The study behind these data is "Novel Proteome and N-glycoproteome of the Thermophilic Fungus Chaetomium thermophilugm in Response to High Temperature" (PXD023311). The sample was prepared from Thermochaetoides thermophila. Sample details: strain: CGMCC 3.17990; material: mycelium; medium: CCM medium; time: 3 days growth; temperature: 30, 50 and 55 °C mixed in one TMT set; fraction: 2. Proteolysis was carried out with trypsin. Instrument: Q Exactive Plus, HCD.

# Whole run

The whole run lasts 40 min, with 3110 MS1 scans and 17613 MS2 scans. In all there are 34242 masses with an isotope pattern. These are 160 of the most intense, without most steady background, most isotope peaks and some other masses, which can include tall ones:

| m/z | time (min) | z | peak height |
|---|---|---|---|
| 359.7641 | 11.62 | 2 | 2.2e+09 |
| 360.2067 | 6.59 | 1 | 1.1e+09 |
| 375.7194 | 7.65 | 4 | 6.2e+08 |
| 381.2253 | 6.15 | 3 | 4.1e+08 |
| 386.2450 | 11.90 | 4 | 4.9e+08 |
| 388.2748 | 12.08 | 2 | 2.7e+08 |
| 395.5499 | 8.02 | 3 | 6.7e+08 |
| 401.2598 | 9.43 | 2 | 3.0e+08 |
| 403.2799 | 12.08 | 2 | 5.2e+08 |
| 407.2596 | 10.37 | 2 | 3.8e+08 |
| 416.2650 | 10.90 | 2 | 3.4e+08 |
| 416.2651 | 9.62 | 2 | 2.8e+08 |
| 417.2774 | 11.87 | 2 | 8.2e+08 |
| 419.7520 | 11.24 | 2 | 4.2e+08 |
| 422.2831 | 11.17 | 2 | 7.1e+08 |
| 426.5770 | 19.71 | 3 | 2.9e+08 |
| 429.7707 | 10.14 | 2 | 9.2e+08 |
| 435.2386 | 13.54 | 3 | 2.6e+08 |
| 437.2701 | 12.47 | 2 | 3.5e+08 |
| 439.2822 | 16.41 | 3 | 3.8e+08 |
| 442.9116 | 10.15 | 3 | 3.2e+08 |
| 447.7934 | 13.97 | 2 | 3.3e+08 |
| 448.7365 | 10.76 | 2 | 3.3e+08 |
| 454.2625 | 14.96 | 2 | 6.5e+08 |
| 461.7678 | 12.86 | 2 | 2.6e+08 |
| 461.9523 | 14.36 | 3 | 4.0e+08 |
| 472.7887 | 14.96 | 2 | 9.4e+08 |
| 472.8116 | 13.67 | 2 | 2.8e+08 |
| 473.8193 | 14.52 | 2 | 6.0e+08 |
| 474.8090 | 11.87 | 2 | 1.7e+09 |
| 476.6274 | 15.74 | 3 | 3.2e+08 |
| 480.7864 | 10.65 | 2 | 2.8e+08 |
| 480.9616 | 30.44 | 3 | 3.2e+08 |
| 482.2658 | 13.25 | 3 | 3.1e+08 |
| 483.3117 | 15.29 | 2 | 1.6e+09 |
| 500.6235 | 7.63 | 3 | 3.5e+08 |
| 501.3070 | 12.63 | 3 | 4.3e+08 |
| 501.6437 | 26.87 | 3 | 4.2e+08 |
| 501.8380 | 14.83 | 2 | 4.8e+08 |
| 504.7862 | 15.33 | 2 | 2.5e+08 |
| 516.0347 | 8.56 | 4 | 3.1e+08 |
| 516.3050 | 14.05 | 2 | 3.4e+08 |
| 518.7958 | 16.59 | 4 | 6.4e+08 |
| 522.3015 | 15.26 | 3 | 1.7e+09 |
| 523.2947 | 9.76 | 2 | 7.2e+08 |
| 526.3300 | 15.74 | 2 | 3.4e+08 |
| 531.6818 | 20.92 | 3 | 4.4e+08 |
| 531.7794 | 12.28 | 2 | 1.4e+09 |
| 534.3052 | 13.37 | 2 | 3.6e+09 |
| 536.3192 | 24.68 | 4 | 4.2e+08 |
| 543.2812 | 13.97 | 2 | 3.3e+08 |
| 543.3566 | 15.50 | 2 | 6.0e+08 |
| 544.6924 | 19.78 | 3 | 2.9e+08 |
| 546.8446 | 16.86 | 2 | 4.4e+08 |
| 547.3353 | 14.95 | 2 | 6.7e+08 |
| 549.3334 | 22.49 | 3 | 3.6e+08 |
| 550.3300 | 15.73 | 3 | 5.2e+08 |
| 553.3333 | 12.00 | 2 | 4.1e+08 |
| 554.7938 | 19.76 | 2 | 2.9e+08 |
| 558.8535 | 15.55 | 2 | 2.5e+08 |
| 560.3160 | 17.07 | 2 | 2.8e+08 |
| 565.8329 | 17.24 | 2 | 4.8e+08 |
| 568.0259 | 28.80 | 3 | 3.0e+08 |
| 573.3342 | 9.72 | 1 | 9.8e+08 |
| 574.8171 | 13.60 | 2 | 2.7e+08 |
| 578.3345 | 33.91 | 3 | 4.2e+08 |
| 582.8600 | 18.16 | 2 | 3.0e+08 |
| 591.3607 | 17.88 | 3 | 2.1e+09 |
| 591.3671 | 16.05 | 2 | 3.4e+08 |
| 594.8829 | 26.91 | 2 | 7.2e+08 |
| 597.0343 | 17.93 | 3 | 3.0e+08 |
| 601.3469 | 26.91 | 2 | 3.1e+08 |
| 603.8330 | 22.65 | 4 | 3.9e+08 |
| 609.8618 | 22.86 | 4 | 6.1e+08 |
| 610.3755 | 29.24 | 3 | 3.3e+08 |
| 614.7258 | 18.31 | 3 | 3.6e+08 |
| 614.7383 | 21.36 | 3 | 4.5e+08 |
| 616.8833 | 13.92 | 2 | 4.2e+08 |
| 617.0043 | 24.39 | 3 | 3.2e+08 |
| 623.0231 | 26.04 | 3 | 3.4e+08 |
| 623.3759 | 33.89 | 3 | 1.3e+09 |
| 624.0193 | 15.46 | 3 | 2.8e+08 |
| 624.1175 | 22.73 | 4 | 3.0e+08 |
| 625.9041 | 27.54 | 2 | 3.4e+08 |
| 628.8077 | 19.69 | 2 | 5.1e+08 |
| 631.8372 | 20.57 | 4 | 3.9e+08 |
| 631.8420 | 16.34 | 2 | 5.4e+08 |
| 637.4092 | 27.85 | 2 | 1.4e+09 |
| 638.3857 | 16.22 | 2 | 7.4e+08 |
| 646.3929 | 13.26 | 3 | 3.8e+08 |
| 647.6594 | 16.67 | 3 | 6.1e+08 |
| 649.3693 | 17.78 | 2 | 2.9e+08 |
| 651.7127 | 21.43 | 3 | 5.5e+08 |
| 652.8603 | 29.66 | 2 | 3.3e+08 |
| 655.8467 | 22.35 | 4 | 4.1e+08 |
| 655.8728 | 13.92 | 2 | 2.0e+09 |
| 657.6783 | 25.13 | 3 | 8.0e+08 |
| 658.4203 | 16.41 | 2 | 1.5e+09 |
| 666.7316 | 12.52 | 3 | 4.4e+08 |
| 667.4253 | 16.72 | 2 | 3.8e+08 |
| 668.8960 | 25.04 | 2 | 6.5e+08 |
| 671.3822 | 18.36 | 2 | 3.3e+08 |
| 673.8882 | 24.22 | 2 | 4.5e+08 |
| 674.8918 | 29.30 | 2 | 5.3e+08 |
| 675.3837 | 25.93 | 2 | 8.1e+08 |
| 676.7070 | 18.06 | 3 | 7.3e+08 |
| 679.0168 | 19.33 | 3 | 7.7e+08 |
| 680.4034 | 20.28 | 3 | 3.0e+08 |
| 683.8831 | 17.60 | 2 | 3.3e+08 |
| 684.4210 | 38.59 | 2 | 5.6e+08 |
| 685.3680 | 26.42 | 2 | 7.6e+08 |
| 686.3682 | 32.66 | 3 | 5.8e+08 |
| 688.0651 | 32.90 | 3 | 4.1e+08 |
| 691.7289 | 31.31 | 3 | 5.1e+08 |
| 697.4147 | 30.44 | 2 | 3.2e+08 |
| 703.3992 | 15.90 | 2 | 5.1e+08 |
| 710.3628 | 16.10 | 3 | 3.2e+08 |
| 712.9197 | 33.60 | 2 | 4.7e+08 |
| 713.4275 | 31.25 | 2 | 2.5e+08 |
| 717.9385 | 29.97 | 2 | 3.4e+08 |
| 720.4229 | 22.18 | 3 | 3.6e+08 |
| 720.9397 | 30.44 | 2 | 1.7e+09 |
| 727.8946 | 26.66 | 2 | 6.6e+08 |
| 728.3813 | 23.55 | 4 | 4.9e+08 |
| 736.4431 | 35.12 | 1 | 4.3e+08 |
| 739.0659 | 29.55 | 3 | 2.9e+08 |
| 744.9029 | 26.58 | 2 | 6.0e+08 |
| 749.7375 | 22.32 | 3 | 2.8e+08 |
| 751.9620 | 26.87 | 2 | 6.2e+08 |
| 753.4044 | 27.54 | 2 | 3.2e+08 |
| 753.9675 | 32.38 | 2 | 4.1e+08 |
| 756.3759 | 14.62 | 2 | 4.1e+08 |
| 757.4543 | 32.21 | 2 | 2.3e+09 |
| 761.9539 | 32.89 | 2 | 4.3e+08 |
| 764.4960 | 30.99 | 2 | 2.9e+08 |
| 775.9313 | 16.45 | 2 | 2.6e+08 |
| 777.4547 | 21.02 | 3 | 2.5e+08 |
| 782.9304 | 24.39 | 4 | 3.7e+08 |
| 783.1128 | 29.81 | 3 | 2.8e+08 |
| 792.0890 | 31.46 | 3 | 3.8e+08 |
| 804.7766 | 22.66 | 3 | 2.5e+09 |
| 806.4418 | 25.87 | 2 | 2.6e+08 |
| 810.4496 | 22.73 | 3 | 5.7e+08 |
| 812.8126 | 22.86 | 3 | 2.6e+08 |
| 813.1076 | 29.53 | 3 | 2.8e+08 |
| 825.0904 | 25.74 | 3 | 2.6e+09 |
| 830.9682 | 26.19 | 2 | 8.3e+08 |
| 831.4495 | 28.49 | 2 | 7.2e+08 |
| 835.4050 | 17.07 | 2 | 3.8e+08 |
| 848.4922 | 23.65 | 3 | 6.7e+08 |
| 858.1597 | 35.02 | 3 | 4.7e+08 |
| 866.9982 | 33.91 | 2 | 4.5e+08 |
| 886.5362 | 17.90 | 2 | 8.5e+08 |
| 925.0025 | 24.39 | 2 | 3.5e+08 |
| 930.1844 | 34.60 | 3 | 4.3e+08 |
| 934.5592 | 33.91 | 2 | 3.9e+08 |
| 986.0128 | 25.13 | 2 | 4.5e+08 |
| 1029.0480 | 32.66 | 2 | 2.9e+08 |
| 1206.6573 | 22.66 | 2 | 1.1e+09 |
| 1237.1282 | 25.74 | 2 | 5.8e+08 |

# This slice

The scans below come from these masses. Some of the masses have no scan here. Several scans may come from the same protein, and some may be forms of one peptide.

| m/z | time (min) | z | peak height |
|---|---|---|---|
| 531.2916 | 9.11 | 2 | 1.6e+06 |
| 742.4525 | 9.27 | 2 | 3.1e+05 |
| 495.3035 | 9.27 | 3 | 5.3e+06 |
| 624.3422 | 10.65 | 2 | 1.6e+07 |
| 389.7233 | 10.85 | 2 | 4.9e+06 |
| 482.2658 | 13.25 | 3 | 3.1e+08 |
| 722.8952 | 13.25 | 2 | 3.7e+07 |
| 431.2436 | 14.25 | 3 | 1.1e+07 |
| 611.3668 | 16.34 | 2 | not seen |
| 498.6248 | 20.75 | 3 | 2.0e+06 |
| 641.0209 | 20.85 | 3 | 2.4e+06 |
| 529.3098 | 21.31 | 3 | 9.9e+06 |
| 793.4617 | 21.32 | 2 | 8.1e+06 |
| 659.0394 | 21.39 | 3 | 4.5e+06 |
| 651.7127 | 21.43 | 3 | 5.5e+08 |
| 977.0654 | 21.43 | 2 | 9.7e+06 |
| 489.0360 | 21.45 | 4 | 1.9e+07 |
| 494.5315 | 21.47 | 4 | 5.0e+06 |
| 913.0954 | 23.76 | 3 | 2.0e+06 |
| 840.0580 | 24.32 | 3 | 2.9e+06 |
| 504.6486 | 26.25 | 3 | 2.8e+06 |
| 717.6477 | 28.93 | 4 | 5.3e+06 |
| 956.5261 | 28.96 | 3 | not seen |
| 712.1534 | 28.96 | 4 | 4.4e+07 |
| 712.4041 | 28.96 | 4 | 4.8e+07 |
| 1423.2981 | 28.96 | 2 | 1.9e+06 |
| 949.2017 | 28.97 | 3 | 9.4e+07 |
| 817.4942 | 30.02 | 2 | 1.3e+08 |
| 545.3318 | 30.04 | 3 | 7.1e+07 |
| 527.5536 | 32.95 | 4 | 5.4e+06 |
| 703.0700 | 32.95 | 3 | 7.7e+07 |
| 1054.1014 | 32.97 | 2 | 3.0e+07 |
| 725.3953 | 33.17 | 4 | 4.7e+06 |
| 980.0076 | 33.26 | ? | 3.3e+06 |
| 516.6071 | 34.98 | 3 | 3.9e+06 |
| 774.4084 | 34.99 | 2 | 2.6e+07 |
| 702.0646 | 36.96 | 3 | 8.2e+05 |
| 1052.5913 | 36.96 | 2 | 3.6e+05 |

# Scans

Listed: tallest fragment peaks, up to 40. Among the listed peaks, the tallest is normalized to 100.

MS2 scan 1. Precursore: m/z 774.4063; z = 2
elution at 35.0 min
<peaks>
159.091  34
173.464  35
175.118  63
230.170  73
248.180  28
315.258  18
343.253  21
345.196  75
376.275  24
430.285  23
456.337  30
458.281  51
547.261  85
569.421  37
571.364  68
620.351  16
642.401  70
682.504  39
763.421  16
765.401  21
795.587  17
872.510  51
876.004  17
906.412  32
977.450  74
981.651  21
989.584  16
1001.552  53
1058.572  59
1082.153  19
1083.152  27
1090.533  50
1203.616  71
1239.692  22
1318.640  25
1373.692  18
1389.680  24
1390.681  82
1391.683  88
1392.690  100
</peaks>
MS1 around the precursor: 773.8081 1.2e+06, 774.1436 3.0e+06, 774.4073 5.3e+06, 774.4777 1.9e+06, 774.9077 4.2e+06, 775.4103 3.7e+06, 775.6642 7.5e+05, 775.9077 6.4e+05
Likeliest peptide: [+229.1629]-DLLAMVEGWER - 0.99
Assignments:
175.118  y1
547.261  y4
906.412  y7
977.450  y8
1090.533  y9
1203.616  y10
345.196  b1
458.281  b2
571.364  b3
642.401  b4
872.510  b6
1001.552  b7
1058.572  b8
1373.692  b10
430.285  a2
765.401  prec-H2O^2
159.091  immonium W
230.170  intact tag

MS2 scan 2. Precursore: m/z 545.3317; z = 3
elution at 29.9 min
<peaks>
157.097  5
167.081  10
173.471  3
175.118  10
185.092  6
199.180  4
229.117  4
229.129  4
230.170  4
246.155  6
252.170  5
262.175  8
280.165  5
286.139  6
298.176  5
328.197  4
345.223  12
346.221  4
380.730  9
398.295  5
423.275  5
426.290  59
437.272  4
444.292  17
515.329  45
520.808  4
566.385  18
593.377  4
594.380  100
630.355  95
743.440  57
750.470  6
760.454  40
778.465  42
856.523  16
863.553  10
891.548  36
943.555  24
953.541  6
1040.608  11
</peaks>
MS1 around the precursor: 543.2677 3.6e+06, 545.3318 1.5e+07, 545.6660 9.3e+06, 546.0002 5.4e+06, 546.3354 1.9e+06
Likeliest peptide: [+229.1629]-PVPAPSLIDAVVAR - 0.99
Assignments:
175.118  y1
246.155  y2
345.223  y3
444.292  y4
515.329  y5
630.355  y6
743.440  y7
856.523  y8
943.555  y9
1040.608  y10
520.808  y10^2
426.290  b2
594.380  b4
778.465  b6
891.548  b7
229.129  y2-NH3
328.197  y3-NH3
760.454  b6-H2O
398.295  a2
566.385  a4
750.470  a6
863.553  a7
157.097  int(PS-CO)
167.081  int(PS-H2O)
185.092  int(PS)
229.117  int(ID)
280.165  int(PSL-H2O)
286.139  int(DAV)
298.176  int(PSL)
230.170  intact tag

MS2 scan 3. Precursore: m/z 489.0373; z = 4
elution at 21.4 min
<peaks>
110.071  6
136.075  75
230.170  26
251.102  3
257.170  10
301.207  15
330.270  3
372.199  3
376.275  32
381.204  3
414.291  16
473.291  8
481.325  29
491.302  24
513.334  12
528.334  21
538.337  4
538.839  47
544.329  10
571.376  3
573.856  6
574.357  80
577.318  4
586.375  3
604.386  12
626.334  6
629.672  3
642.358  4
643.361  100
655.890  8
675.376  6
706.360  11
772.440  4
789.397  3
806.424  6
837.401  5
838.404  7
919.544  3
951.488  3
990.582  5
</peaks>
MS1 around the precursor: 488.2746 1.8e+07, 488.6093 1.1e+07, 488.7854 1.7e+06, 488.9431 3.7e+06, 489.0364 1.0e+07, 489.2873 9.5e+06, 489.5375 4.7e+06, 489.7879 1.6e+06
Likeliest peptide: [+229.1629]-ALNDYADK[+229.1629]LDK[+229.1629] - 0.99
Assignments:
376.275  y1
491.302  y2
604.386  y3
481.325  y4^2
538.839  y5^2
574.357  y6^2
655.890  y7^2
301.207  b1
414.291  b2
528.334  b3
643.361  b4
806.424  b5
675.376  b8^2
473.291  y2-H2O
586.375  y3-H2O
626.334  b4-NH3
789.397  b5-NH3
544.329  int(ADK[+229.1629])
136.075  immonium Y
230.170  intact tag

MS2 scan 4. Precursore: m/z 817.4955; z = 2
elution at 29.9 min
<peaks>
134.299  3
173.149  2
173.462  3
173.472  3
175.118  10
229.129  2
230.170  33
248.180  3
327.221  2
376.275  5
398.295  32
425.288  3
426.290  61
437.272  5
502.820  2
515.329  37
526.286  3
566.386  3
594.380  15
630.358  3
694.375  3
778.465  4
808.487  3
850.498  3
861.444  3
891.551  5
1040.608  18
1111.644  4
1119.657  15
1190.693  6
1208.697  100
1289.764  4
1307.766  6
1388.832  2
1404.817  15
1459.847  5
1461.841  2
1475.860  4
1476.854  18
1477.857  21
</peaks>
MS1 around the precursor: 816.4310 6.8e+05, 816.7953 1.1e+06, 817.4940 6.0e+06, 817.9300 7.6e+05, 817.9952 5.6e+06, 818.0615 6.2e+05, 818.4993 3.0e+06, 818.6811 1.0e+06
Same neutral mass as scan 2, in a different charge state and at about the same time. Recurring here: scan 2's b2, b4, b6, b7, y1, y5, y6 and y10.
Likeliest peptide: [+229.1629]-PVPAPSLIDAVVAR - 0.99
Assignments:
175.118  y1
515.329  y5
630.358  y6
1040.608  y10
1111.644  y11
1208.697  y12
1307.766  y13
327.221  b1
426.290  b2
594.380  b4
778.465  b6
891.551  b7
1119.657  b9
1190.693  b10
1289.764  b11
1388.832  b12
229.129  y2-NH3
398.295  a2
566.386  a4
808.487  prec-H2O^2
526.286  int(PSLID)
230.170  intact tag

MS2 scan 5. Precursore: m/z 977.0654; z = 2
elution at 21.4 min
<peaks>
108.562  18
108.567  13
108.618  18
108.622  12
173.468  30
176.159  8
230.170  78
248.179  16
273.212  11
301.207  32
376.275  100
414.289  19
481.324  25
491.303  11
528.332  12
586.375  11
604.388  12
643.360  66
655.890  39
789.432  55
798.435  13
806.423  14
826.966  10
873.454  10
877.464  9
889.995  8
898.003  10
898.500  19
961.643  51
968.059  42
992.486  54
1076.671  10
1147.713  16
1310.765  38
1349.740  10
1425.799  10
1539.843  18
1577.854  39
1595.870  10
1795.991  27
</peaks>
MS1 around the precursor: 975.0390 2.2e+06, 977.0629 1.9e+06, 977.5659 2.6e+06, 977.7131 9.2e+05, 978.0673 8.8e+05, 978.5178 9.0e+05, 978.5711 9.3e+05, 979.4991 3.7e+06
Same neutral mass as scan 3, in a different charge state and at about the same time. Recurring here: that scan's b2, b3, b4, b5, y1, y2, y3 and y7^2.
Likeliest peptide: [+229.1629]-ALNDYADK[+229.1629]LDK[+229.1629] - 0.99
Assignments:
376.275  y1
491.303  y2
604.388  y3
961.643  y4
1076.671  y5
1147.713  y6
1310.765  y7
655.890  y7^2
1425.799  y8
1539.843  y9
826.966  y10^2
301.207  b1
414.289  b2
528.332  b3
643.360  b4
806.423  b5
877.464  b6
992.486  b7
1349.740  b8
1577.854  b10
789.432  b10^2
586.375  y3-H2O
273.212  a1
968.059  prec-H2O^2
230.170  intact tag

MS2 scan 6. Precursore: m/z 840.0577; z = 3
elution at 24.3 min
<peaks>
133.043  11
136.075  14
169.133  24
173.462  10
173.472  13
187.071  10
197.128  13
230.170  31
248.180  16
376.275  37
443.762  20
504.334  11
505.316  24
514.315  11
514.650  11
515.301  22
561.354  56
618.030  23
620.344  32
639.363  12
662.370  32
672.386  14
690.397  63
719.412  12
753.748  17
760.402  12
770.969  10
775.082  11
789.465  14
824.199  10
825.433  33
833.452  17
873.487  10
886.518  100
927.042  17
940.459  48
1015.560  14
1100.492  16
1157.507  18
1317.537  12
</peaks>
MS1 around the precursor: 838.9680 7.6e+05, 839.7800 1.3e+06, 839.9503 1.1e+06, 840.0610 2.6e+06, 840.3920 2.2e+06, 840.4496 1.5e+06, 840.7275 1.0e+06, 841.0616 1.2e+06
Likeliest peptide: [+229.1629]-LGDFYDC[+57.0215]GC[+57.0215]GEEPVEGQK[+229.1629] - 0.99
Assignments:
376.275  y1
504.334  y2
561.354  y3
690.397  y4
789.465  y5
886.518  y6
443.762  y6^2
1015.560  y7
515.301  b3
662.370  b4
825.433  b5
940.459  b6
1100.492  b7
1157.507  b8
1317.537  b9
672.386  y4-H2O
169.133  int(PV-CO)
187.071  int(GE)
197.128  int(PV)
133.043  immonium C(cam)
136.075  immonium Y
230.170  intact tag

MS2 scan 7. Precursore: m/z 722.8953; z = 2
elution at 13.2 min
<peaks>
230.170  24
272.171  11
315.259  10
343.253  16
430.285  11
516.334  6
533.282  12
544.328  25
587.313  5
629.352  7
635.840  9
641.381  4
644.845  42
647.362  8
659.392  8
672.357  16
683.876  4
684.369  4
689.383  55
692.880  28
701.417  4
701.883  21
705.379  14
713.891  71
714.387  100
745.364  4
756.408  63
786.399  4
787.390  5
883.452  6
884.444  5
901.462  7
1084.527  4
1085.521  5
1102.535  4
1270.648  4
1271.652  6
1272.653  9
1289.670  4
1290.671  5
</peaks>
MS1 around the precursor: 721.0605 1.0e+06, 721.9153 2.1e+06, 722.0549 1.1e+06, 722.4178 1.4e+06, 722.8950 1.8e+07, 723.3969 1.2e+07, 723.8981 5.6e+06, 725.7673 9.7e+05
Likeliest peptide: [+229.1629]-LSNPN[+0.9840]GGFRPR - 0.99
Assignments:
272.171  y2
689.383  y6
901.462  y8
1102.535  y10
343.253  b1
430.285  b2
544.328  b3
641.381  b4
756.408  b5
587.313  b9^2
635.840  b10^2
672.357  y6-NH3
787.390  y7-NH3
884.444  y8-NH3
1084.527  y10-H2O
315.259  a1
516.334  a3
713.891  prec-H2O^2
714.387  prec-NH3^2
230.170  intact tag
1085.521  y10-H2O iso1

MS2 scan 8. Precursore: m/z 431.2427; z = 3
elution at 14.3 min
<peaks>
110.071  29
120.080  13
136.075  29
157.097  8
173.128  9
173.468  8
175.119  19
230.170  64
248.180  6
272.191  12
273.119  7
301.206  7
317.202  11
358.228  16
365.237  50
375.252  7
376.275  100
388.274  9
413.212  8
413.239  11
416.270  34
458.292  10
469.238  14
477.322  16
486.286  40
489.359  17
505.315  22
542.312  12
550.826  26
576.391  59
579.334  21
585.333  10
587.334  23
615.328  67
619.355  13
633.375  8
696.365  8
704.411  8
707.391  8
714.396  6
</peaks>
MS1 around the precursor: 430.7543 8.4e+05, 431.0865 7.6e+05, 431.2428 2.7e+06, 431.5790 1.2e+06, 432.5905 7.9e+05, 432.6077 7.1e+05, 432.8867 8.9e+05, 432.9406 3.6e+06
Likeliest peptide: not identified

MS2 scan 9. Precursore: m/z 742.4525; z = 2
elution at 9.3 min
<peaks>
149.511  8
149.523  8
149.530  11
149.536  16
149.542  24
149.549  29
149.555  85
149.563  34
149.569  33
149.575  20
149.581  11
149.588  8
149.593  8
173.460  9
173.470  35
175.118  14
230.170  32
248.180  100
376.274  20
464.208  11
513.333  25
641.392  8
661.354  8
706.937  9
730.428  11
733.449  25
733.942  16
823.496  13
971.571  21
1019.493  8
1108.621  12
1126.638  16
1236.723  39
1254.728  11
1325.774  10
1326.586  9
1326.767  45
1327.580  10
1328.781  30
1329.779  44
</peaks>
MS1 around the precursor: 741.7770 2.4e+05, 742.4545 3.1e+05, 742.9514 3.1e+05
Likeliest peptide: [+229.1629]-ATQLSLQHK[+229.1629] - 0.98
Assignments:
376.274  y1
513.333  y2
641.392  y3
730.428  b5
971.571  b7
1108.621  b8
823.496  y5-H2O
733.449  prec-H2O^2
733.942  prec-NH3^2
230.170  intact tag

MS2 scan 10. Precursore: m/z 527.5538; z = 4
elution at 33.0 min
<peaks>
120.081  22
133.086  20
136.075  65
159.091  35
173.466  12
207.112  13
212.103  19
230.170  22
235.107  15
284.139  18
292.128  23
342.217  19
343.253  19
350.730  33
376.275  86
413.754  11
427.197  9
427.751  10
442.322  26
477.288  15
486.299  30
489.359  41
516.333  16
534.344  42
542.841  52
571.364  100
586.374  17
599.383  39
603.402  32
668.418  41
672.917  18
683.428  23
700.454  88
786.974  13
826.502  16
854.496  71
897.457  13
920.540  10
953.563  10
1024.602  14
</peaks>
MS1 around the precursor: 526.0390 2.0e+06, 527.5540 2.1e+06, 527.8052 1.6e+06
Likeliest peptide: [+229.1629]-IVEPWVAYGYPNLK[+229.1629] - 0.99
Assignments:
376.275  y1
489.359  y2
603.402  y3
700.454  y4
350.730  y4^2
920.540  y6
343.253  b1
442.322  b2
571.364  b3
668.418  b4
854.496  b5
953.563  b6
1024.602  b7
586.374  y3-NH3
683.428  y4-NH3
342.217  y4-NH3^2
826.502  a5
207.112  int(AY-CO)
212.103  int(PN)
235.107  int(AY)
284.139  int(PW)
292.128  int(AYG)
136.075  immonium Y
159.091  immonium W
230.170  intact tag

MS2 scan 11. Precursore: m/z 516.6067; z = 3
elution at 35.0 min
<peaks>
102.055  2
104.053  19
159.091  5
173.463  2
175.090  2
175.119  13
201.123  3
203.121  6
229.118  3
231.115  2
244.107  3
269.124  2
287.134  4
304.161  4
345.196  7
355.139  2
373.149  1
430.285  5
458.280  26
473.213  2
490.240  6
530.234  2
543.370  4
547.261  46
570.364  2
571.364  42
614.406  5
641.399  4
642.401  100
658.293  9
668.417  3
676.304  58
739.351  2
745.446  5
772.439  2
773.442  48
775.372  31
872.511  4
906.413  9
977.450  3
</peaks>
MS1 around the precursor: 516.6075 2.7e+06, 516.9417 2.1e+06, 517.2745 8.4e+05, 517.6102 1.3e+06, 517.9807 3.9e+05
Same neutral mass as scan 1, at another charge and at about the same time. Recurring here: scan 1's b2, b3, b4, b6, y1, y4, y7 and y8.
Likeliest peptide: [+229.1629]-DLLAMVEGWER - 0.99
Assignments:
175.119  y1
304.161  y2
490.240  y3
547.261  y4
676.304  y5
775.372  y6
906.413  y7
977.450  y8
345.196  b1
458.280  b2
571.364  b3
642.401  b4
773.442  b5
872.511  b6
287.134  y2-NH3
473.213  y3-NH3
530.234  y4-NH3
658.293  y5-H2O
430.285  a2
543.370  a3
614.406  a4
745.446  a5
201.123  int(VE-CO)
203.121  int(MV-CO)
229.118  int(VE)
231.115  int(MV)
244.107  int(GW)
355.139  int(EGW-H2O)
373.149  int(EGW)
102.055  immonium E
104.053  immonium M
159.091  immonium W

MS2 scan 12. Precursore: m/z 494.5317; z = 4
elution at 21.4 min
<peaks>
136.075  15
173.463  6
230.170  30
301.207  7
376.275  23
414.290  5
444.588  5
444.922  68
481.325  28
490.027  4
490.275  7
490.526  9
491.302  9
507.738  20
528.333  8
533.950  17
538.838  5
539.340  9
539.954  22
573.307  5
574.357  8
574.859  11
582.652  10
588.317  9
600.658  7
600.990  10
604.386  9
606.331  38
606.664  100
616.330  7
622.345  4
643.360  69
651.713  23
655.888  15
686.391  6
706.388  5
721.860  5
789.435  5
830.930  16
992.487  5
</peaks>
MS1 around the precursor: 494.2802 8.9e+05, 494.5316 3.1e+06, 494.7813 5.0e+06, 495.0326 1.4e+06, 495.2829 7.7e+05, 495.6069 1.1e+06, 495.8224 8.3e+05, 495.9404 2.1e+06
Likeliest peptide: no reliable match

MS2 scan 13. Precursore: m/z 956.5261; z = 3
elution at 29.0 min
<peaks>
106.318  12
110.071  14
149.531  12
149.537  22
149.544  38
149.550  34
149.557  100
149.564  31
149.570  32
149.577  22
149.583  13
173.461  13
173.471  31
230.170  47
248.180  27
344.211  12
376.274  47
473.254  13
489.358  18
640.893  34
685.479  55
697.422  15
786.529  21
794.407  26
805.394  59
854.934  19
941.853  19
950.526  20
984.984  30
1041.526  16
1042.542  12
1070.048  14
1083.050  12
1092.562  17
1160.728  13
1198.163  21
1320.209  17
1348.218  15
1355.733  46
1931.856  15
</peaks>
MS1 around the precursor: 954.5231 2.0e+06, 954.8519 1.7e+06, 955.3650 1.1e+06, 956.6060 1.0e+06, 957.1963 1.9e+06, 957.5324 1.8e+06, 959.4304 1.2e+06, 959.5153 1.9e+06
Likeliest peptide: [+229.1629]-NEWTK[+229.1629]PEEDVPYLTPVLK[+229.1629], carrying a sodium ion in place of a proton (+21.982 Da) at an undetermined site - 0.90
Assignments:
376.274  y1
489.358  y2
685.479  y4
786.529  y5
1198.163  y16^2
344.211  b1
473.254  b2
805.394  b9^2
854.934  b10^2
984.984  b12^2
1041.526  b13^2
1083.050  b14-H2O^2
950.526  prec-H2O^3
230.170  intact tag

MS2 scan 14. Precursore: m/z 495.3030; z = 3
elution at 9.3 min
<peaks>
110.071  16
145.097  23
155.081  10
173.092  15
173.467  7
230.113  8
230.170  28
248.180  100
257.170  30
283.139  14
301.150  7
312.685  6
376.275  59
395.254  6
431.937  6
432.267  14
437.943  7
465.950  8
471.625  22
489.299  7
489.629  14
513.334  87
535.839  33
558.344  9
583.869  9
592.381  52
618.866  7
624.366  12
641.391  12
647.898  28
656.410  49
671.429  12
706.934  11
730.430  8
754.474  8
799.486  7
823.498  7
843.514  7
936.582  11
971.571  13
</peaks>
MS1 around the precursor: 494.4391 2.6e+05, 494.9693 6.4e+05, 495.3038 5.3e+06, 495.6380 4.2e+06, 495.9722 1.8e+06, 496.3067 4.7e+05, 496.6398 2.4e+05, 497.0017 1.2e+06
The same neutral mass as scan 9, at another charge and at about the same time. Shared peaks include that scan's b5, b7, y1, y2 and y3.
Likeliest peptide: [+229.1629]-ATQLSLQHK[+229.1629] - 0.95
Assignments:
376.275  y1
513.334  y2
257.170  y2^2
641.391  y3
754.474  y4
730.430  b5
843.514  b6
971.571  b7
624.366  y3-NH3
312.685  y3-NH3^2
823.498  y5-H2O
936.582  y6-H2O
489.299  prec-H2O^3
489.629  prec-NH3^3
110.071  immonium H
230.170  intact tag

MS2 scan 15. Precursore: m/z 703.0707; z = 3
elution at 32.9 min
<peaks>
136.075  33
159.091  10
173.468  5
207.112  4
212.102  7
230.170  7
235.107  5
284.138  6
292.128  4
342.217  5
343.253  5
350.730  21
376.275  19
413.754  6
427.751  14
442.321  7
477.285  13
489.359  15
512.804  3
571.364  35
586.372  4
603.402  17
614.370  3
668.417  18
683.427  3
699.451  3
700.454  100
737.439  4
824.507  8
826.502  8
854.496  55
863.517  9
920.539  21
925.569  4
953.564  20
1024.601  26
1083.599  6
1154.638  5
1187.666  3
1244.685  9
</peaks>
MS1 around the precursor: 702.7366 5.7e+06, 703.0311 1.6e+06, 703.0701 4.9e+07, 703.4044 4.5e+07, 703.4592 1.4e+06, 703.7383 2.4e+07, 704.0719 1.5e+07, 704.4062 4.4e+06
The same neutral mass as scan 10, at another charge and at about the same time. The peaks in common include scan 10's b6, b7, y1, y2, y3, y4, y4^2 and y6.
Likeliest peptide: [+229.1629]-IVEPWVAYGYPNLK[+229.1629] - 0.99
Assignments:
376.275  y1
489.359  y2
603.402  y3
700.454  y4
350.730  y4^2
863.517  y5
920.539  y6
1083.599  y7
1154.638  y8
343.253  b1
442.321  b2
571.364  b3
668.417  b4
854.496  b5
953.564  b6
1024.601  b7
1187.666  b8
1244.685  b9
586.372  y3-NH3
683.427  y4-NH3
342.217  y4-NH3^2
826.502  a5
925.569  a6
207.112  int(AY-CO)
212.102  int(PN)
235.107  int(AY)
284.138  int(PW)
292.128  int(AYG)
136.075  immonium Y
159.091  immonium W
230.170  intact tag

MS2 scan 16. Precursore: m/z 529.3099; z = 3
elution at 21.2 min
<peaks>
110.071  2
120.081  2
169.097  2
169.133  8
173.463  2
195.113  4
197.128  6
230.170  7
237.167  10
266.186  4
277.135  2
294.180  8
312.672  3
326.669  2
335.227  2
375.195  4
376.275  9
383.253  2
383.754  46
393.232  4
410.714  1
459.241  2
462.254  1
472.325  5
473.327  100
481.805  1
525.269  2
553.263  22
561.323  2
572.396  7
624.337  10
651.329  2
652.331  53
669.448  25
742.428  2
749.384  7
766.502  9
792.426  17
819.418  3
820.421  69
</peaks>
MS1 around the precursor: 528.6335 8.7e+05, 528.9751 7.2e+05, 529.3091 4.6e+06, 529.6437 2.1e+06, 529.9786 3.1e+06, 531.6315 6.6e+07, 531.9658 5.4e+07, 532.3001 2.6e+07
Likeliest peptide: [+229.1629]-YC[+57.0215]VPAPPVPK[+229.1629] - 0.99
Assignments:
376.275  y1
473.327  y2
237.167  y2^2
572.396  y3
669.448  y4
335.227  y4^2
766.502  y5
383.754  y5^2
393.232  b1
553.263  b2
652.331  b3
749.384  b4
820.421  b5
525.269  a2
624.337  a3
792.426  a5
169.097  int(PA)
169.133  int(VP-CO)
195.113  int(PP)
197.128  int(VP)
294.180  int(PPV)
230.170  intact tag

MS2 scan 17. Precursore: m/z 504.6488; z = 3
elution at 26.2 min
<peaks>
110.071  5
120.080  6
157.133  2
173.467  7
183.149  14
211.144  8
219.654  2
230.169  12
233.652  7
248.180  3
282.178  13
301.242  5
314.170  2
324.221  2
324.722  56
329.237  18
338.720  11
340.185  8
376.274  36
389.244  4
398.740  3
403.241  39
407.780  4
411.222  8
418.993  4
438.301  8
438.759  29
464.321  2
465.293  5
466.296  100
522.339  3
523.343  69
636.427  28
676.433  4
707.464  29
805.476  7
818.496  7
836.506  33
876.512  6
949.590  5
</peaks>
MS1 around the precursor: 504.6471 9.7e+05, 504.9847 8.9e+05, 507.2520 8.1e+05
Likeliest peptide: [+229.1629]-VHPLEALFK[+229.1629] - 0.99
Assignments:
376.274  y1
523.343  y2
636.427  y3
707.464  y4
836.506  y5
949.590  y6
329.237  b1
466.296  b2
233.652  b2^2
282.178  b3^2
676.433  b4
338.720  b4^2
805.476  b5
403.241  b5^2
876.512  b6
438.759  b6^2
818.496  y5-H2O
301.242  a1
438.301  a2
183.149  int(PL-CO)
211.144  int(PL)
314.170  int(LEA)
340.185  int(PLE)
411.222  int(PLEA)
110.071  immonium H
120.080  immonium F
230.169  intact tag

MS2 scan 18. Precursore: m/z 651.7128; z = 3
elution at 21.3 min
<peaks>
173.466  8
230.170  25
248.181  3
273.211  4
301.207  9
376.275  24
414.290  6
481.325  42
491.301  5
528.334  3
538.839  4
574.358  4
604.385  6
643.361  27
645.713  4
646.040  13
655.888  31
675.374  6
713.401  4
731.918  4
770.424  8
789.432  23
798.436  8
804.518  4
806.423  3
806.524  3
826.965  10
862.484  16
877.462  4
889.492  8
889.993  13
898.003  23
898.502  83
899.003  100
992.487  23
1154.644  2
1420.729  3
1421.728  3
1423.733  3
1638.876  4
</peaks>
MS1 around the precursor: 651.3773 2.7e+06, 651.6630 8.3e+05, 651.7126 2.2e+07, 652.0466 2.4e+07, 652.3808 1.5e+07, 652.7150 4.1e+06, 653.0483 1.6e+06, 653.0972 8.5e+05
The same neutral mass as scan 5, in a different charge state and at about the same time. Recurring here: that scan's b6, b7, b10^2, y1, y2, y3, y7^2 and y10^2.
Likeliest peptide: [+229.1629]-ALNDYADK[+229.1629]LDK[+229.1629] - 0.99
Assignments:
376.275  y1
491.301  y2
604.385  y3
481.325  y4^2
538.839  y5^2
574.358  y6^2
655.888  y7^2
713.401  y8^2
770.424  y9^2
826.965  y10^2
301.207  b1
414.290  b2
528.334  b3
643.361  b4
806.423  b5
877.462  b6
992.487  b7
675.374  b8^2
731.918  b9^2
789.432  b10^2
273.211  a1
645.713  prec-H2O^3
646.040  prec-NH3^3
230.170  intact tag

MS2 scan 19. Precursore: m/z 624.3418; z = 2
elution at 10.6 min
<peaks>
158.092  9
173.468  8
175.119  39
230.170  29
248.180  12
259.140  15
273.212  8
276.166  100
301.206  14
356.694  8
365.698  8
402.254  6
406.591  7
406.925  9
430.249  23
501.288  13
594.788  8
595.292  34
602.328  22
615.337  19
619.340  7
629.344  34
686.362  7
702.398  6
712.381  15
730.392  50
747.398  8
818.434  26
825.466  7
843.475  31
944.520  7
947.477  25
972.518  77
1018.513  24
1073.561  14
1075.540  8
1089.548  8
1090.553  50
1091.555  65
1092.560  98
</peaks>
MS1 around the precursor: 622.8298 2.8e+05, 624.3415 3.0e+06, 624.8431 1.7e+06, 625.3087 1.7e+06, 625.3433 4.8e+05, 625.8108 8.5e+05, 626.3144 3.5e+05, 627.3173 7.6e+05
Likeliest peptide: [+229.1629]-AEAQTLETR - 0.99
Assignments:
175.119  y1
276.166  y2
619.340  y5
747.398  y6
818.434  y7
947.477  y8
301.206  b1
430.249  b2
501.288  b3
629.344  b4
730.392  b5
843.475  b6
972.518  b7
1073.561  b8
158.092  y1-NH3
259.140  y2-NH3
712.381  b5-H2O
825.466  b6-H2O
273.212  a1
402.254  a2
702.398  a5
944.520  a7
615.337  prec-H2O^2
230.170  intact tag

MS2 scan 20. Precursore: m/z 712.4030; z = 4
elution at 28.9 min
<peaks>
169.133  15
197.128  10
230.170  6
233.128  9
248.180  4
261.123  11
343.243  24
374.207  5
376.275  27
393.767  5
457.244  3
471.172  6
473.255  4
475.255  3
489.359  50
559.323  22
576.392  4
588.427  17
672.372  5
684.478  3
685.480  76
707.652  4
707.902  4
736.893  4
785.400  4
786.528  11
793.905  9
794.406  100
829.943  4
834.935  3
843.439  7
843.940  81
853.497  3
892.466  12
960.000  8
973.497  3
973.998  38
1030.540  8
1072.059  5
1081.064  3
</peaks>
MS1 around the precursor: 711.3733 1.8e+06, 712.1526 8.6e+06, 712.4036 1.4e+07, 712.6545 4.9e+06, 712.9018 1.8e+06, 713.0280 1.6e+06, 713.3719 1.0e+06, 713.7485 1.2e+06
Likeliest peptide: [+229.1629]-NEWTK[+229.1629]PEEDVPYLTPVLK[+229.1629] selected as M+1 - 0.99
Assignments:
376.275  y1
489.359  y2
588.427  y3
685.480  y4
343.243  y4^2
786.528  y5
393.767  y5^2
473.255  b2
559.323  b5^2
672.372  b7^2
736.893  b8^2
794.406  b9^2
843.940  b10^2
892.466  b11^2
973.998  b12^2
1030.540  b13^2
1081.064  b14^2
785.400  b9-H2O^2
834.935  b10-H2O^2
1072.059  b14-H2O^2
707.652  prec-H2O^4
707.902  prec-NH3^4
169.133  int(VP-CO)
197.128  int(VP)
233.128  int(PY-CO)
261.123  int(PY)
374.207  int(PYL)
471.172  int(PEED)
475.255  int(PYLT)
230.170  intact tag

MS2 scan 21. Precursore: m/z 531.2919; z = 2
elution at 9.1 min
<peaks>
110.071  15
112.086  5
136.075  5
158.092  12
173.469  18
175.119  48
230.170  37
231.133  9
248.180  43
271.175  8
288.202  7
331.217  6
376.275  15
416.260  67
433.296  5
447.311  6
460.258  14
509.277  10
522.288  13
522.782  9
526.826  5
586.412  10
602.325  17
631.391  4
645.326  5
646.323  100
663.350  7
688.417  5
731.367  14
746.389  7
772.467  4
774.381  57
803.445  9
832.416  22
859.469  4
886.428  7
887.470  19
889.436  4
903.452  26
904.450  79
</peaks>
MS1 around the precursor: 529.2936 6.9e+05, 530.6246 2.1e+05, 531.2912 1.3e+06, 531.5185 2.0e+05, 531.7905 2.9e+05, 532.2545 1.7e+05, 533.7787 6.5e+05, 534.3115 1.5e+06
Likeliest peptide: [+229.1629]-TEADQIR - 0.95
Assignments:
175.119  y1
288.202  y2
416.260  y3
602.325  y5
731.367  y6
331.217  b1
460.258  b2
646.323  b4
774.381  b5
887.470  b6
158.092  y1-NH3
271.175  y2-NH3
746.389  a5
859.469  a6
522.288  prec-H2O^2
522.782  prec-NH3^2
112.086  immonium R-NH3
230.170  intact tag

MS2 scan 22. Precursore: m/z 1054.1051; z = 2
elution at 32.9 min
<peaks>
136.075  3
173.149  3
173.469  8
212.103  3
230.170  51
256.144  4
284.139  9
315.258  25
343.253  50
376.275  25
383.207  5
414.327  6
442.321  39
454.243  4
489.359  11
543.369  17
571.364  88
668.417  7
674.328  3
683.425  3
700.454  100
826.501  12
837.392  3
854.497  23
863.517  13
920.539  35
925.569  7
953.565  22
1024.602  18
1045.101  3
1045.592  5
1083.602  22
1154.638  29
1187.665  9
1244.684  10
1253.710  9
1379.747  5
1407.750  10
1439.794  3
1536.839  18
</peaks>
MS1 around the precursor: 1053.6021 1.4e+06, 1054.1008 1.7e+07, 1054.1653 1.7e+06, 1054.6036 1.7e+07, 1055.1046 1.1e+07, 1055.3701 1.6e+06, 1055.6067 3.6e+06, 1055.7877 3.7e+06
The same neutral mass as scan 15, in a different charge state and at about the same time. The peaks in common include scan 15's b9, y1, y2, y4, y5, y6, y7 and y8.
Likeliest peptide: [+229.1629]-IVEPWVAYGYPNLK[+229.1629] - 0.99
Assignments:
376.275  y1
489.359  y2
700.454  y4
863.517  y5
920.539  y6
1083.602  y7
1154.638  y8
1253.710  y9
1439.794  y10
1536.839  y11
343.253  b1
442.321  b2
571.364  b3
668.417  b4
854.497  b5
953.565  b6
1024.602  b7
1187.665  b8
1244.684  b9
1407.750  b10
683.425  y4-NH3
315.258  a1
414.327  a2
543.369  a3
826.501  a5
925.569  a6
1379.747  a10
1045.101  prec-H2O^2
1045.592  prec-NH3^2
212.103  int(PN)
256.144  int(PW-CO)
284.139  int(PW)
383.207  int(PWV)
454.243  int(PWVA)
674.328  int(PWVAYG)
136.075  immonium Y
230.170  intact tag

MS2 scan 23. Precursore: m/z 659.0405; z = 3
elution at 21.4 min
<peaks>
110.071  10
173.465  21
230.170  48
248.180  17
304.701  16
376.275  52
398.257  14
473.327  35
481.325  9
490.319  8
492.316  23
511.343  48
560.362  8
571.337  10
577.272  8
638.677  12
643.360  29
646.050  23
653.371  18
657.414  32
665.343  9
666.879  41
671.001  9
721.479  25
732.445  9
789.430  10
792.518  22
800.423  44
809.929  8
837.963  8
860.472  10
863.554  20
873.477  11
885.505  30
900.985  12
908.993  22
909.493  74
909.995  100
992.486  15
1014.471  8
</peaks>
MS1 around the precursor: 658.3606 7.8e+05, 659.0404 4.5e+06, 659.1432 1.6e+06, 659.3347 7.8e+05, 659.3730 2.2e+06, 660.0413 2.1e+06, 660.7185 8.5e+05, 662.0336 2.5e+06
Likeliest peptide: [+229.1629]-ALNDYADK[+229.1629]LDK[+229.1629] + a sodium ion in place of a proton (+21.982 Da) (site open) - 0.35
Assignments:
376.275  y1
481.325  y4^2
666.879  y7^2
837.963  y10^2
643.360  b4
1014.471  b7
800.423  b10^2
230.170  intact tag

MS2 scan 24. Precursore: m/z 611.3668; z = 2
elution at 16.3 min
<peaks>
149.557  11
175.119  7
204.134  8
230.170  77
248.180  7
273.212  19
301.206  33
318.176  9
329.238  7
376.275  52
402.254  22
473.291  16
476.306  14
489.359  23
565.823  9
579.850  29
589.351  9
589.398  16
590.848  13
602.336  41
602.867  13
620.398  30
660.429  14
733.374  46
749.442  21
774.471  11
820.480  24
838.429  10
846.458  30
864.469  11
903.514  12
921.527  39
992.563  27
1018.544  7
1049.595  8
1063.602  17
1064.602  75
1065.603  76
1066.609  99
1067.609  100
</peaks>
Likeliest peptide: [+229.1629]-ATAEMIK[+229.1629] - 0.99
Assignments:
376.275  y1
489.359  y2
620.398  y3
749.442  y4
820.480  y5
921.527  y6
301.206  b1
402.254  b2
473.291  b3
602.336  b4
733.374  b5
846.458  b6
903.514  y6-H2O
273.212  a1
230.170  intact tag

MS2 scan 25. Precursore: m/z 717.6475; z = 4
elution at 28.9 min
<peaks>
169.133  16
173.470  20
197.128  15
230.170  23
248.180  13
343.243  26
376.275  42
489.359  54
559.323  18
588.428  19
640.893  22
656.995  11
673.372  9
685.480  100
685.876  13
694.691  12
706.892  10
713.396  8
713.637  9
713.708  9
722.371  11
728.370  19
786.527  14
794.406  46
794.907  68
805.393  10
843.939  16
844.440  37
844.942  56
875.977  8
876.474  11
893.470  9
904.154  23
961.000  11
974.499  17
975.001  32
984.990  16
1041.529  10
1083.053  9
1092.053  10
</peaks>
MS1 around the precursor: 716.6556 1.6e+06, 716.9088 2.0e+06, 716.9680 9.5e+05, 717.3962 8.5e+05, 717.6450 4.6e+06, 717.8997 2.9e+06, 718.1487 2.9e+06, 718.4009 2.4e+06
Likeliest peptide: no reliable match

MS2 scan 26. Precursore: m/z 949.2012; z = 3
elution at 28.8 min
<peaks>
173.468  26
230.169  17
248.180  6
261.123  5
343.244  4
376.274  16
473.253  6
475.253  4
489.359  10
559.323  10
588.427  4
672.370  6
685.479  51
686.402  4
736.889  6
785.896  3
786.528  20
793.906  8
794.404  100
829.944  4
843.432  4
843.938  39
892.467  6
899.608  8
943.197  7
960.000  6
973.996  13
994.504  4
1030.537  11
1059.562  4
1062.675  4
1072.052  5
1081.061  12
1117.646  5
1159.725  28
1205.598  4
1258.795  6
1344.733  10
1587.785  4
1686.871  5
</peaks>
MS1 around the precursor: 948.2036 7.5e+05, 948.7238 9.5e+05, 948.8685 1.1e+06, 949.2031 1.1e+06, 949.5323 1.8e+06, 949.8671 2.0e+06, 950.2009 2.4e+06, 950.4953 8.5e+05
Relative to scan 13, this peptide measures about 21.97 Da lighter. Shared peaks include that scan's b2, y1, y2, y4 and y5. Moved by the same mass, divided by the ion's charge: scan 13's b9^2 to 794.404, b10^2 to 843.938, b12^2 to 973.996, b13^2 to 1030.537.
Likeliest peptide: [+229.1629]-NEWTK[+229.1629]PEEDVPYLTPVLK[+229.1629] - 0.99
Assignments:
376.274  y1
489.359  y2
588.427  y3
685.479  y4
343.244  y4^2
786.528  y5
899.608  y6
1062.675  y7
1159.725  y8
1258.795  y9
473.253  b2
1117.646  b5
559.323  b5^2
672.370  b7^2
736.889  b8^2
794.404  b9^2
1686.871  b10
843.938  b10^2
892.467  b11^2
973.996  b12^2
1030.537  b13^2
1081.061  b14^2
785.896  b9-NH3^2
1072.052  b14-H2O^2
943.197  prec-H2O^3
261.123  int(PY)
475.253  int(PYLT)
230.169  intact tag

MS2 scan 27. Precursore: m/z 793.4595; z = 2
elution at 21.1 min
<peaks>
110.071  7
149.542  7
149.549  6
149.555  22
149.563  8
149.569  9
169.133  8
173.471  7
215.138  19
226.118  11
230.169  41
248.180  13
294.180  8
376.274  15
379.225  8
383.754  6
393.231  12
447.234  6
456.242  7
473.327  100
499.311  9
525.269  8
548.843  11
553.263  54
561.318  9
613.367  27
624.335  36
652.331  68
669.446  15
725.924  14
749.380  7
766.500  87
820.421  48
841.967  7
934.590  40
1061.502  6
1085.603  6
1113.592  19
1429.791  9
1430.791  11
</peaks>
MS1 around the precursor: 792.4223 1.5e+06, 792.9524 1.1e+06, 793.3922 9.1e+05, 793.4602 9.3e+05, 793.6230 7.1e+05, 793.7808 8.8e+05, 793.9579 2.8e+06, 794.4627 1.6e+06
The same neutral mass as scan 16, in a different charge state and at about the same time. Shared peaks include that scan's b3, b4, b5, y1, y2, y4, y5 and y5^2.
Likeliest peptide: [+229.1629]-YC[+57.0215]VPAPPVPK[+229.1629] - 0.99
Assignments:
376.274  y1
473.327  y2
669.446  y4
766.500  y5
383.754  y5^2
934.590  y7
393.231  b1
553.263  b2
652.331  b3
749.380  b4
820.421  b5
1113.592  b8
525.269  a2
624.335  a3
1085.603  a8
294.180  int(PPV)
230.169  intact tag

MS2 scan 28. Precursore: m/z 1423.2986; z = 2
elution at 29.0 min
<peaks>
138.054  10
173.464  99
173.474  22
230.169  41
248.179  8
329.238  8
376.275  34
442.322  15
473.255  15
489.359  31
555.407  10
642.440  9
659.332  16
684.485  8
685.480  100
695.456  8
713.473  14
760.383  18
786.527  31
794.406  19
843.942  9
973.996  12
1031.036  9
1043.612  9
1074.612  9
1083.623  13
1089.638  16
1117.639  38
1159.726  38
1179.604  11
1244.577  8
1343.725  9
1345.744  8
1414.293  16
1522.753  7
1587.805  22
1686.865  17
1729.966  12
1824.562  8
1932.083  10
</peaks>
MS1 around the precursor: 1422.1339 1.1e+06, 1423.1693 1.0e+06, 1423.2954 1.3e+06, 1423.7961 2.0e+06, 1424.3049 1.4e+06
Same neutral mass as scan 26, in a different charge state and at about the same time. Recurring here: that scan's b10, b10^2, b12^2, y1, y2, y4, y5 and y8.
Likeliest peptide: [+229.1629]-NEWTK[+229.1629]PEEDVPYLTPVLK[+229.1629] - 0.99
Assignments:
376.275  y1
489.359  y2
685.480  y4
786.527  y5
1159.726  y8
1043.612  y14^2
473.255  b2
659.332  b3
760.383  b4
1117.639  b5
1343.725  b7
1587.805  b9
794.406  b9^2
1686.865  b10
843.942  b10^2
973.996  b12^2
1089.638  a5
1414.293  prec-H2O^2
230.169  intact tag

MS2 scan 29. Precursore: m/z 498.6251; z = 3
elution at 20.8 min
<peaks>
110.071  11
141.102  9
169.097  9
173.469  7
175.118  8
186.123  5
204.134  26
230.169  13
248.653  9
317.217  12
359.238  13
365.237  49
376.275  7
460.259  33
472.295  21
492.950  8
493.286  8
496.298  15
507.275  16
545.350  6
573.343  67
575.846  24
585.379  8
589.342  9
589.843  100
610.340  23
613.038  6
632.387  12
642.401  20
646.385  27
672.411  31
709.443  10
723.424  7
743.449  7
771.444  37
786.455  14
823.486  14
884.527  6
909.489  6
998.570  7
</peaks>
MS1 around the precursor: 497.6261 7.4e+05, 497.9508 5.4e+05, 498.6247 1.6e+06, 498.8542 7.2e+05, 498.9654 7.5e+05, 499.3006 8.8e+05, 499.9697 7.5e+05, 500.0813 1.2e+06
Likeliest peptide: [+229.1629]-LEIGEINHAIR - 0.99
Assignments:
175.118  y1
359.238  y3
496.298  y4
248.653  y4^2
610.340  y5
723.424  y6
909.489  y8
472.295  b2
585.379  b3
642.401  b4
771.444  b5
884.527  b6
998.570  b7
743.449  a5
492.950  prec-NH3^3
110.071  immonium H
230.169  intact tag
493.286  prec-NH3^3 iso1

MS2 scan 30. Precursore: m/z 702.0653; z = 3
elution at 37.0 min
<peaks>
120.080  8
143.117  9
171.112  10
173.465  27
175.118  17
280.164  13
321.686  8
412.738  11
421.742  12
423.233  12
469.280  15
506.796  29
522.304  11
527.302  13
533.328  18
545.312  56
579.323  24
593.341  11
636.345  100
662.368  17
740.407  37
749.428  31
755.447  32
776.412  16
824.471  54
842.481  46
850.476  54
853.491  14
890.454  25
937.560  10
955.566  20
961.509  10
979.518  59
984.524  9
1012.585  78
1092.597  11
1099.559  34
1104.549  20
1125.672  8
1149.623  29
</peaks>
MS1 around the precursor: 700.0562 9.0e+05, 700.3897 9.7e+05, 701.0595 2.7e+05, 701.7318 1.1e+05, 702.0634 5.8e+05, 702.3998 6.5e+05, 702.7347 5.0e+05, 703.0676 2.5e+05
Likeliest peptide: [+229.1629]-DVTPLSLGIETLGGVFTR - 0.99
Assignments:
175.118  y1
423.233  y3
522.304  y4
579.323  y5
636.345  y6
749.428  y7
850.476  y8
979.518  y9
1092.597  y10
1149.623  y11
545.312  b3
755.447  b5
842.481  b6
955.566  b7
1012.585  b8
1125.672  b9
961.509  y9-H2O
527.302  b3-H2O
824.471  b6-H2O
937.560  b7-H2O
143.117  int(LG-CO)
171.112  int(LG)
120.080  immonium F

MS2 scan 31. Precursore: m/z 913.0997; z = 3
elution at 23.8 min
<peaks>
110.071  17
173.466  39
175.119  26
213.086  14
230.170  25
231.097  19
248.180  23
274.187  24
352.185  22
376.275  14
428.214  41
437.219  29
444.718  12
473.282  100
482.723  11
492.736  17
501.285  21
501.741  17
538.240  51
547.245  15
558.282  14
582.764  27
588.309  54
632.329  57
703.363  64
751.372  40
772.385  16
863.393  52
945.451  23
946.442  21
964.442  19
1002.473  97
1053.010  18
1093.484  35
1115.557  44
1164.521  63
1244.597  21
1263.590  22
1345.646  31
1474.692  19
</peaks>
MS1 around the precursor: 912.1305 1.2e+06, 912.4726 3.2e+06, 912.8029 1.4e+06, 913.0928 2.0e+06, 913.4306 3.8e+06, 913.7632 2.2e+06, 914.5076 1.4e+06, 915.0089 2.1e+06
Likeliest peptide: [+229.1629]-EAAMAC[+57.0215]TEAVETEIGGHYN[+0.9840]GQIR - 0.99
Assignments:
175.119  y1
473.282  y4
588.309  y5
751.372  y6
444.718  y7^2
945.451  y8
1002.473  y9
501.741  y9^2
1115.557  y10
558.282  y10^2
1244.597  y11
1345.646  y12
1474.692  y13
501.285  b3
632.329  b4
703.363  b5
863.393  b6
964.442  b7
1093.484  b8
1164.521  b9
1263.590  b10
213.086  int(TE-H2O)
231.097  int(TE)
110.071  immonium H
230.170  intact tag

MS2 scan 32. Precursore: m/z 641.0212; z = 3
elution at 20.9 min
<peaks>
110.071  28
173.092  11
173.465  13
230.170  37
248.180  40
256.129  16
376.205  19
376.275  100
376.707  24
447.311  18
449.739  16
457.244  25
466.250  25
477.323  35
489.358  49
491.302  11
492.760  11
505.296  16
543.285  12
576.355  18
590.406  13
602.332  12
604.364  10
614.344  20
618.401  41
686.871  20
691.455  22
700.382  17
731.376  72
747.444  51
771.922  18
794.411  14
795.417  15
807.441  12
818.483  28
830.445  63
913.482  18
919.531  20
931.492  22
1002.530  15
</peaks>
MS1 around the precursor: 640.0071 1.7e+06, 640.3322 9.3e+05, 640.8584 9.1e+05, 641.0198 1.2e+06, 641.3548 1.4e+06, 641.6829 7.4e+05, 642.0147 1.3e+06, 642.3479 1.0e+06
Likeliest peptide: [+229.1629]-VQ[+0.9840]SGEVTATAEEIK[+229.1629] - 0.95
Assignments:
376.275  y1
489.358  y2
618.401  y3
747.444  y4
818.483  y5
919.531  y6
602.332  b4
731.376  b5
830.445  b6
931.492  b7
1002.530  b8
913.482  b7-H2O
173.092  int(TA)
230.170  intact tag

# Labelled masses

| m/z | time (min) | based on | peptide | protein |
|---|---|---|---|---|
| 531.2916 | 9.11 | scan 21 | [+229.1629]-TEADQIR | Iron-sulfur cluster biogenesis chaperone, mitochondrial (G0S5V3) |
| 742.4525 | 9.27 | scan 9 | [+229.1629]-ATQLSLQHK[+229.1629] | Cytochrome b-c1 complex subunit 7 (G0SEF3) |
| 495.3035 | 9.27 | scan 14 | [+229.1629]-ATQLSLQHK[+229.1629] | Cytochrome b-c1 complex subunit 7 (G0SEF3) |
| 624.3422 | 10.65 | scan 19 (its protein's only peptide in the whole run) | [+229.1629]-AEAQTLETR | Eukaryotic translation initiation factor 5-like protein (G0S5E7) (rests on one peptide) |
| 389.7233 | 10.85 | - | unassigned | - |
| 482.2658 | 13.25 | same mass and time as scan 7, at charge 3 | [+229.1629]-LSNPN[+0.9840]GGFRPR | 60S ribosomal protein l7-like protein (G0SFL0) |
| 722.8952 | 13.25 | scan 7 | [+229.1629]-LSNPN[+0.9840]GGFRPR | 60S ribosomal protein l7-like protein (G0SFL0) |
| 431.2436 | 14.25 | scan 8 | unassigned | - |
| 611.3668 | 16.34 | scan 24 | [+229.1629]-ATAEMIK[+229.1629] | 60S ribosomal protein l7-like protein (G0SFL0) |
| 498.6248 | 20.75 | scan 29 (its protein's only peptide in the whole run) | [+229.1629]-LEIGEINHAIR | Nonribosomal peptide synthase-like protein (G0S8B6) (rests on one peptide) |
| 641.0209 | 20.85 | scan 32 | [+229.1629]-VQ[+0.9840]SGEVTATAEEIK[+229.1629] | Iron-sulfur cluster biogenesis chaperone, mitochondrial (G0S5V3) |
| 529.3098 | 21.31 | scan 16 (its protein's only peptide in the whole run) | [+229.1629]-YC[+57.0215]VPAPPVPK[+229.1629] | Uncharacterized protein (G0S879) (rests on one peptide) |
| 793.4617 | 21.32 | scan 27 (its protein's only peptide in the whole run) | [+229.1629]-YC[+57.0215]VPAPPVPK[+229.1629] | Uncharacterized protein (G0S879) (rests on one peptide) |
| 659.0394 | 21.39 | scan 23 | [+229.1629]-ALNDYADK[+229.1629]LDK[+229.1629] plus a sodium ion in place of a proton (+21.982 Da), site not determined (only a guess) | Iron-sulfur cluster biogenesis chaperone, mitochondrial (G0S5V3), if the peptide is right |
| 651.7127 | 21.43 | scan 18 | [+229.1629]-ALNDYADK[+229.1629]LDK[+229.1629] | Iron-sulfur cluster biogenesis chaperone, mitochondrial (G0S5V3) |
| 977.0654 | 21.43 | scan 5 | [+229.1629]-ALNDYADK[+229.1629]LDK[+229.1629] | Iron-sulfur cluster biogenesis chaperone, mitochondrial (G0S5V3) |
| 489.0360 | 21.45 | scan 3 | [+229.1629]-ALNDYADK[+229.1629]LDK[+229.1629] | Iron-sulfur cluster biogenesis chaperone, mitochondrial (G0S5V3) |
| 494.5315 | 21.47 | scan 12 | unassigned | - |
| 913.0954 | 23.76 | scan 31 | [+229.1629]-EAAMAC[+57.0215]TEAVETEIGGHYN[+0.9840]GQIR | COQ7 |
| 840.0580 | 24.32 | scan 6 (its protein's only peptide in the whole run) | [+229.1629]-LGDFYDC[+57.0215]GC[+57.0215]GEEPVEGQK[+229.1629] | Sulfhydryl oxidase (G0RXR2) (rests on one peptide) |
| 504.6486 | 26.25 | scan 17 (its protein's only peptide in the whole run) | [+229.1629]-VHPLEALFK[+229.1629] | RRM domain-containing protein (G0S9M5) (rests on one peptide) |
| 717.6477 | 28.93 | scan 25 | unassigned | - |
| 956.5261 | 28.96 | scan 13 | [+229.1629]-NEWTK[+229.1629]PEEDVPYLTPVLK[+229.1629] with a sodium ion in place of a proton (+21.982 Da); the site is not settled | Cytochrome b-c1 complex subunit 7 (G0SEF3) |
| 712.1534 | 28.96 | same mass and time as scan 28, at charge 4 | [+229.1629]-NEWTK[+229.1629]PEEDVPYLTPVLK[+229.1629] | Cytochrome b-c1 complex subunit 7 (G0SEF3) |
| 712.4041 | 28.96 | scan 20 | [+229.1629]-NEWTK[+229.1629]PEEDVPYLTPVLK[+229.1629] selected as M+1 | Cytochrome b-c1 complex subunit 7 (G0SEF3) |
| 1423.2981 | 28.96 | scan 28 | [+229.1629]-NEWTK[+229.1629]PEEDVPYLTPVLK[+229.1629] | Cytochrome b-c1 complex subunit 7 (G0SEF3) |
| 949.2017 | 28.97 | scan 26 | [+229.1629]-NEWTK[+229.1629]PEEDVPYLTPVLK[+229.1629] | Cytochrome b-c1 complex subunit 7 (G0SEF3) |
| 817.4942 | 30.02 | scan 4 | [+229.1629]-PVPAPSLIDAVVAR | Cytochrome b-c1 complex subunit 7 (G0SEF3) |
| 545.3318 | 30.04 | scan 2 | [+229.1629]-PVPAPSLIDAVVAR | Cytochrome b-c1 complex subunit 7 (G0SEF3) |
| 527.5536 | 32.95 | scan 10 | [+229.1629]-IVEPWVAYGYPNLK[+229.1629] | 60S ribosomal protein l7-like protein (G0SFL0) |
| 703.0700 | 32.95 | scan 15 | [+229.1629]-IVEPWVAYGYPNLK[+229.1629] | 60S ribosomal protein l7-like protein (G0SFL0) |
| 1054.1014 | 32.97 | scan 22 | [+229.1629]-IVEPWVAYGYPNLK[+229.1629] | 60S ribosomal protein l7-like protein (G0SFL0) |
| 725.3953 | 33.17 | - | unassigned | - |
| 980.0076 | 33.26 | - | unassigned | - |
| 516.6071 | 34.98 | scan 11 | [+229.1629]-DLLAMVEGWER | COQ7 |
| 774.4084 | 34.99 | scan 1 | [+229.1629]-DLLAMVEGWER | COQ7 |
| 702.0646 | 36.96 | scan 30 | [+229.1629]-DVTPLSLGIETLGGVFTR | Iron-sulfur cluster biogenesis chaperone, mitochondrial (G0S5V3) |
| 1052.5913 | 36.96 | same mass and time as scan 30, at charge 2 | [+229.1629]-DVTPLSLGIETLGGVFTR | Iron-sulfur cluster biogenesis chaperone, mitochondrial (G0S5V3) |

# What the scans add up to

- Scans 1, 11 and 31: 2 peptides of 5-demethoxyubiquinone hydroxylase, mitochondrial (COQ7, G0S9I3, Chaetomium thermophilum). These scans cover residues 165-198 of its 260 residues.
- Scans 2, 4, 9, 13, 14, 20, 26 and 28: 3 peptides of Cytochrome b-c1 complex subunit 7 (CTHT_0063540, G0SEF3, Chaetomium thermophilum). These scans cover residues 2-15, 75-83 and 88-105 of its 129 residues.
- Scans 3, 5, 18, 21, 30 and 32: 4 peptides of Iron-sulfur cluster biogenesis chaperone, mitochondrial (CTHT_0033740, G0S5V3, Chaetomium thermophilum). These scans cover residues 427-444, 583-600 and 613-626 of its 663 residues. Scan 23 may belong here too.
- Scans 7, 10, 15, 22 and 24: 3 peptides of 60S ribosomal protein l7-like protein (CTHT_0071220, G0SFL0, Chaetomium thermophilum). These scans cover residues 128-148 and 213-223 of its 249 residues.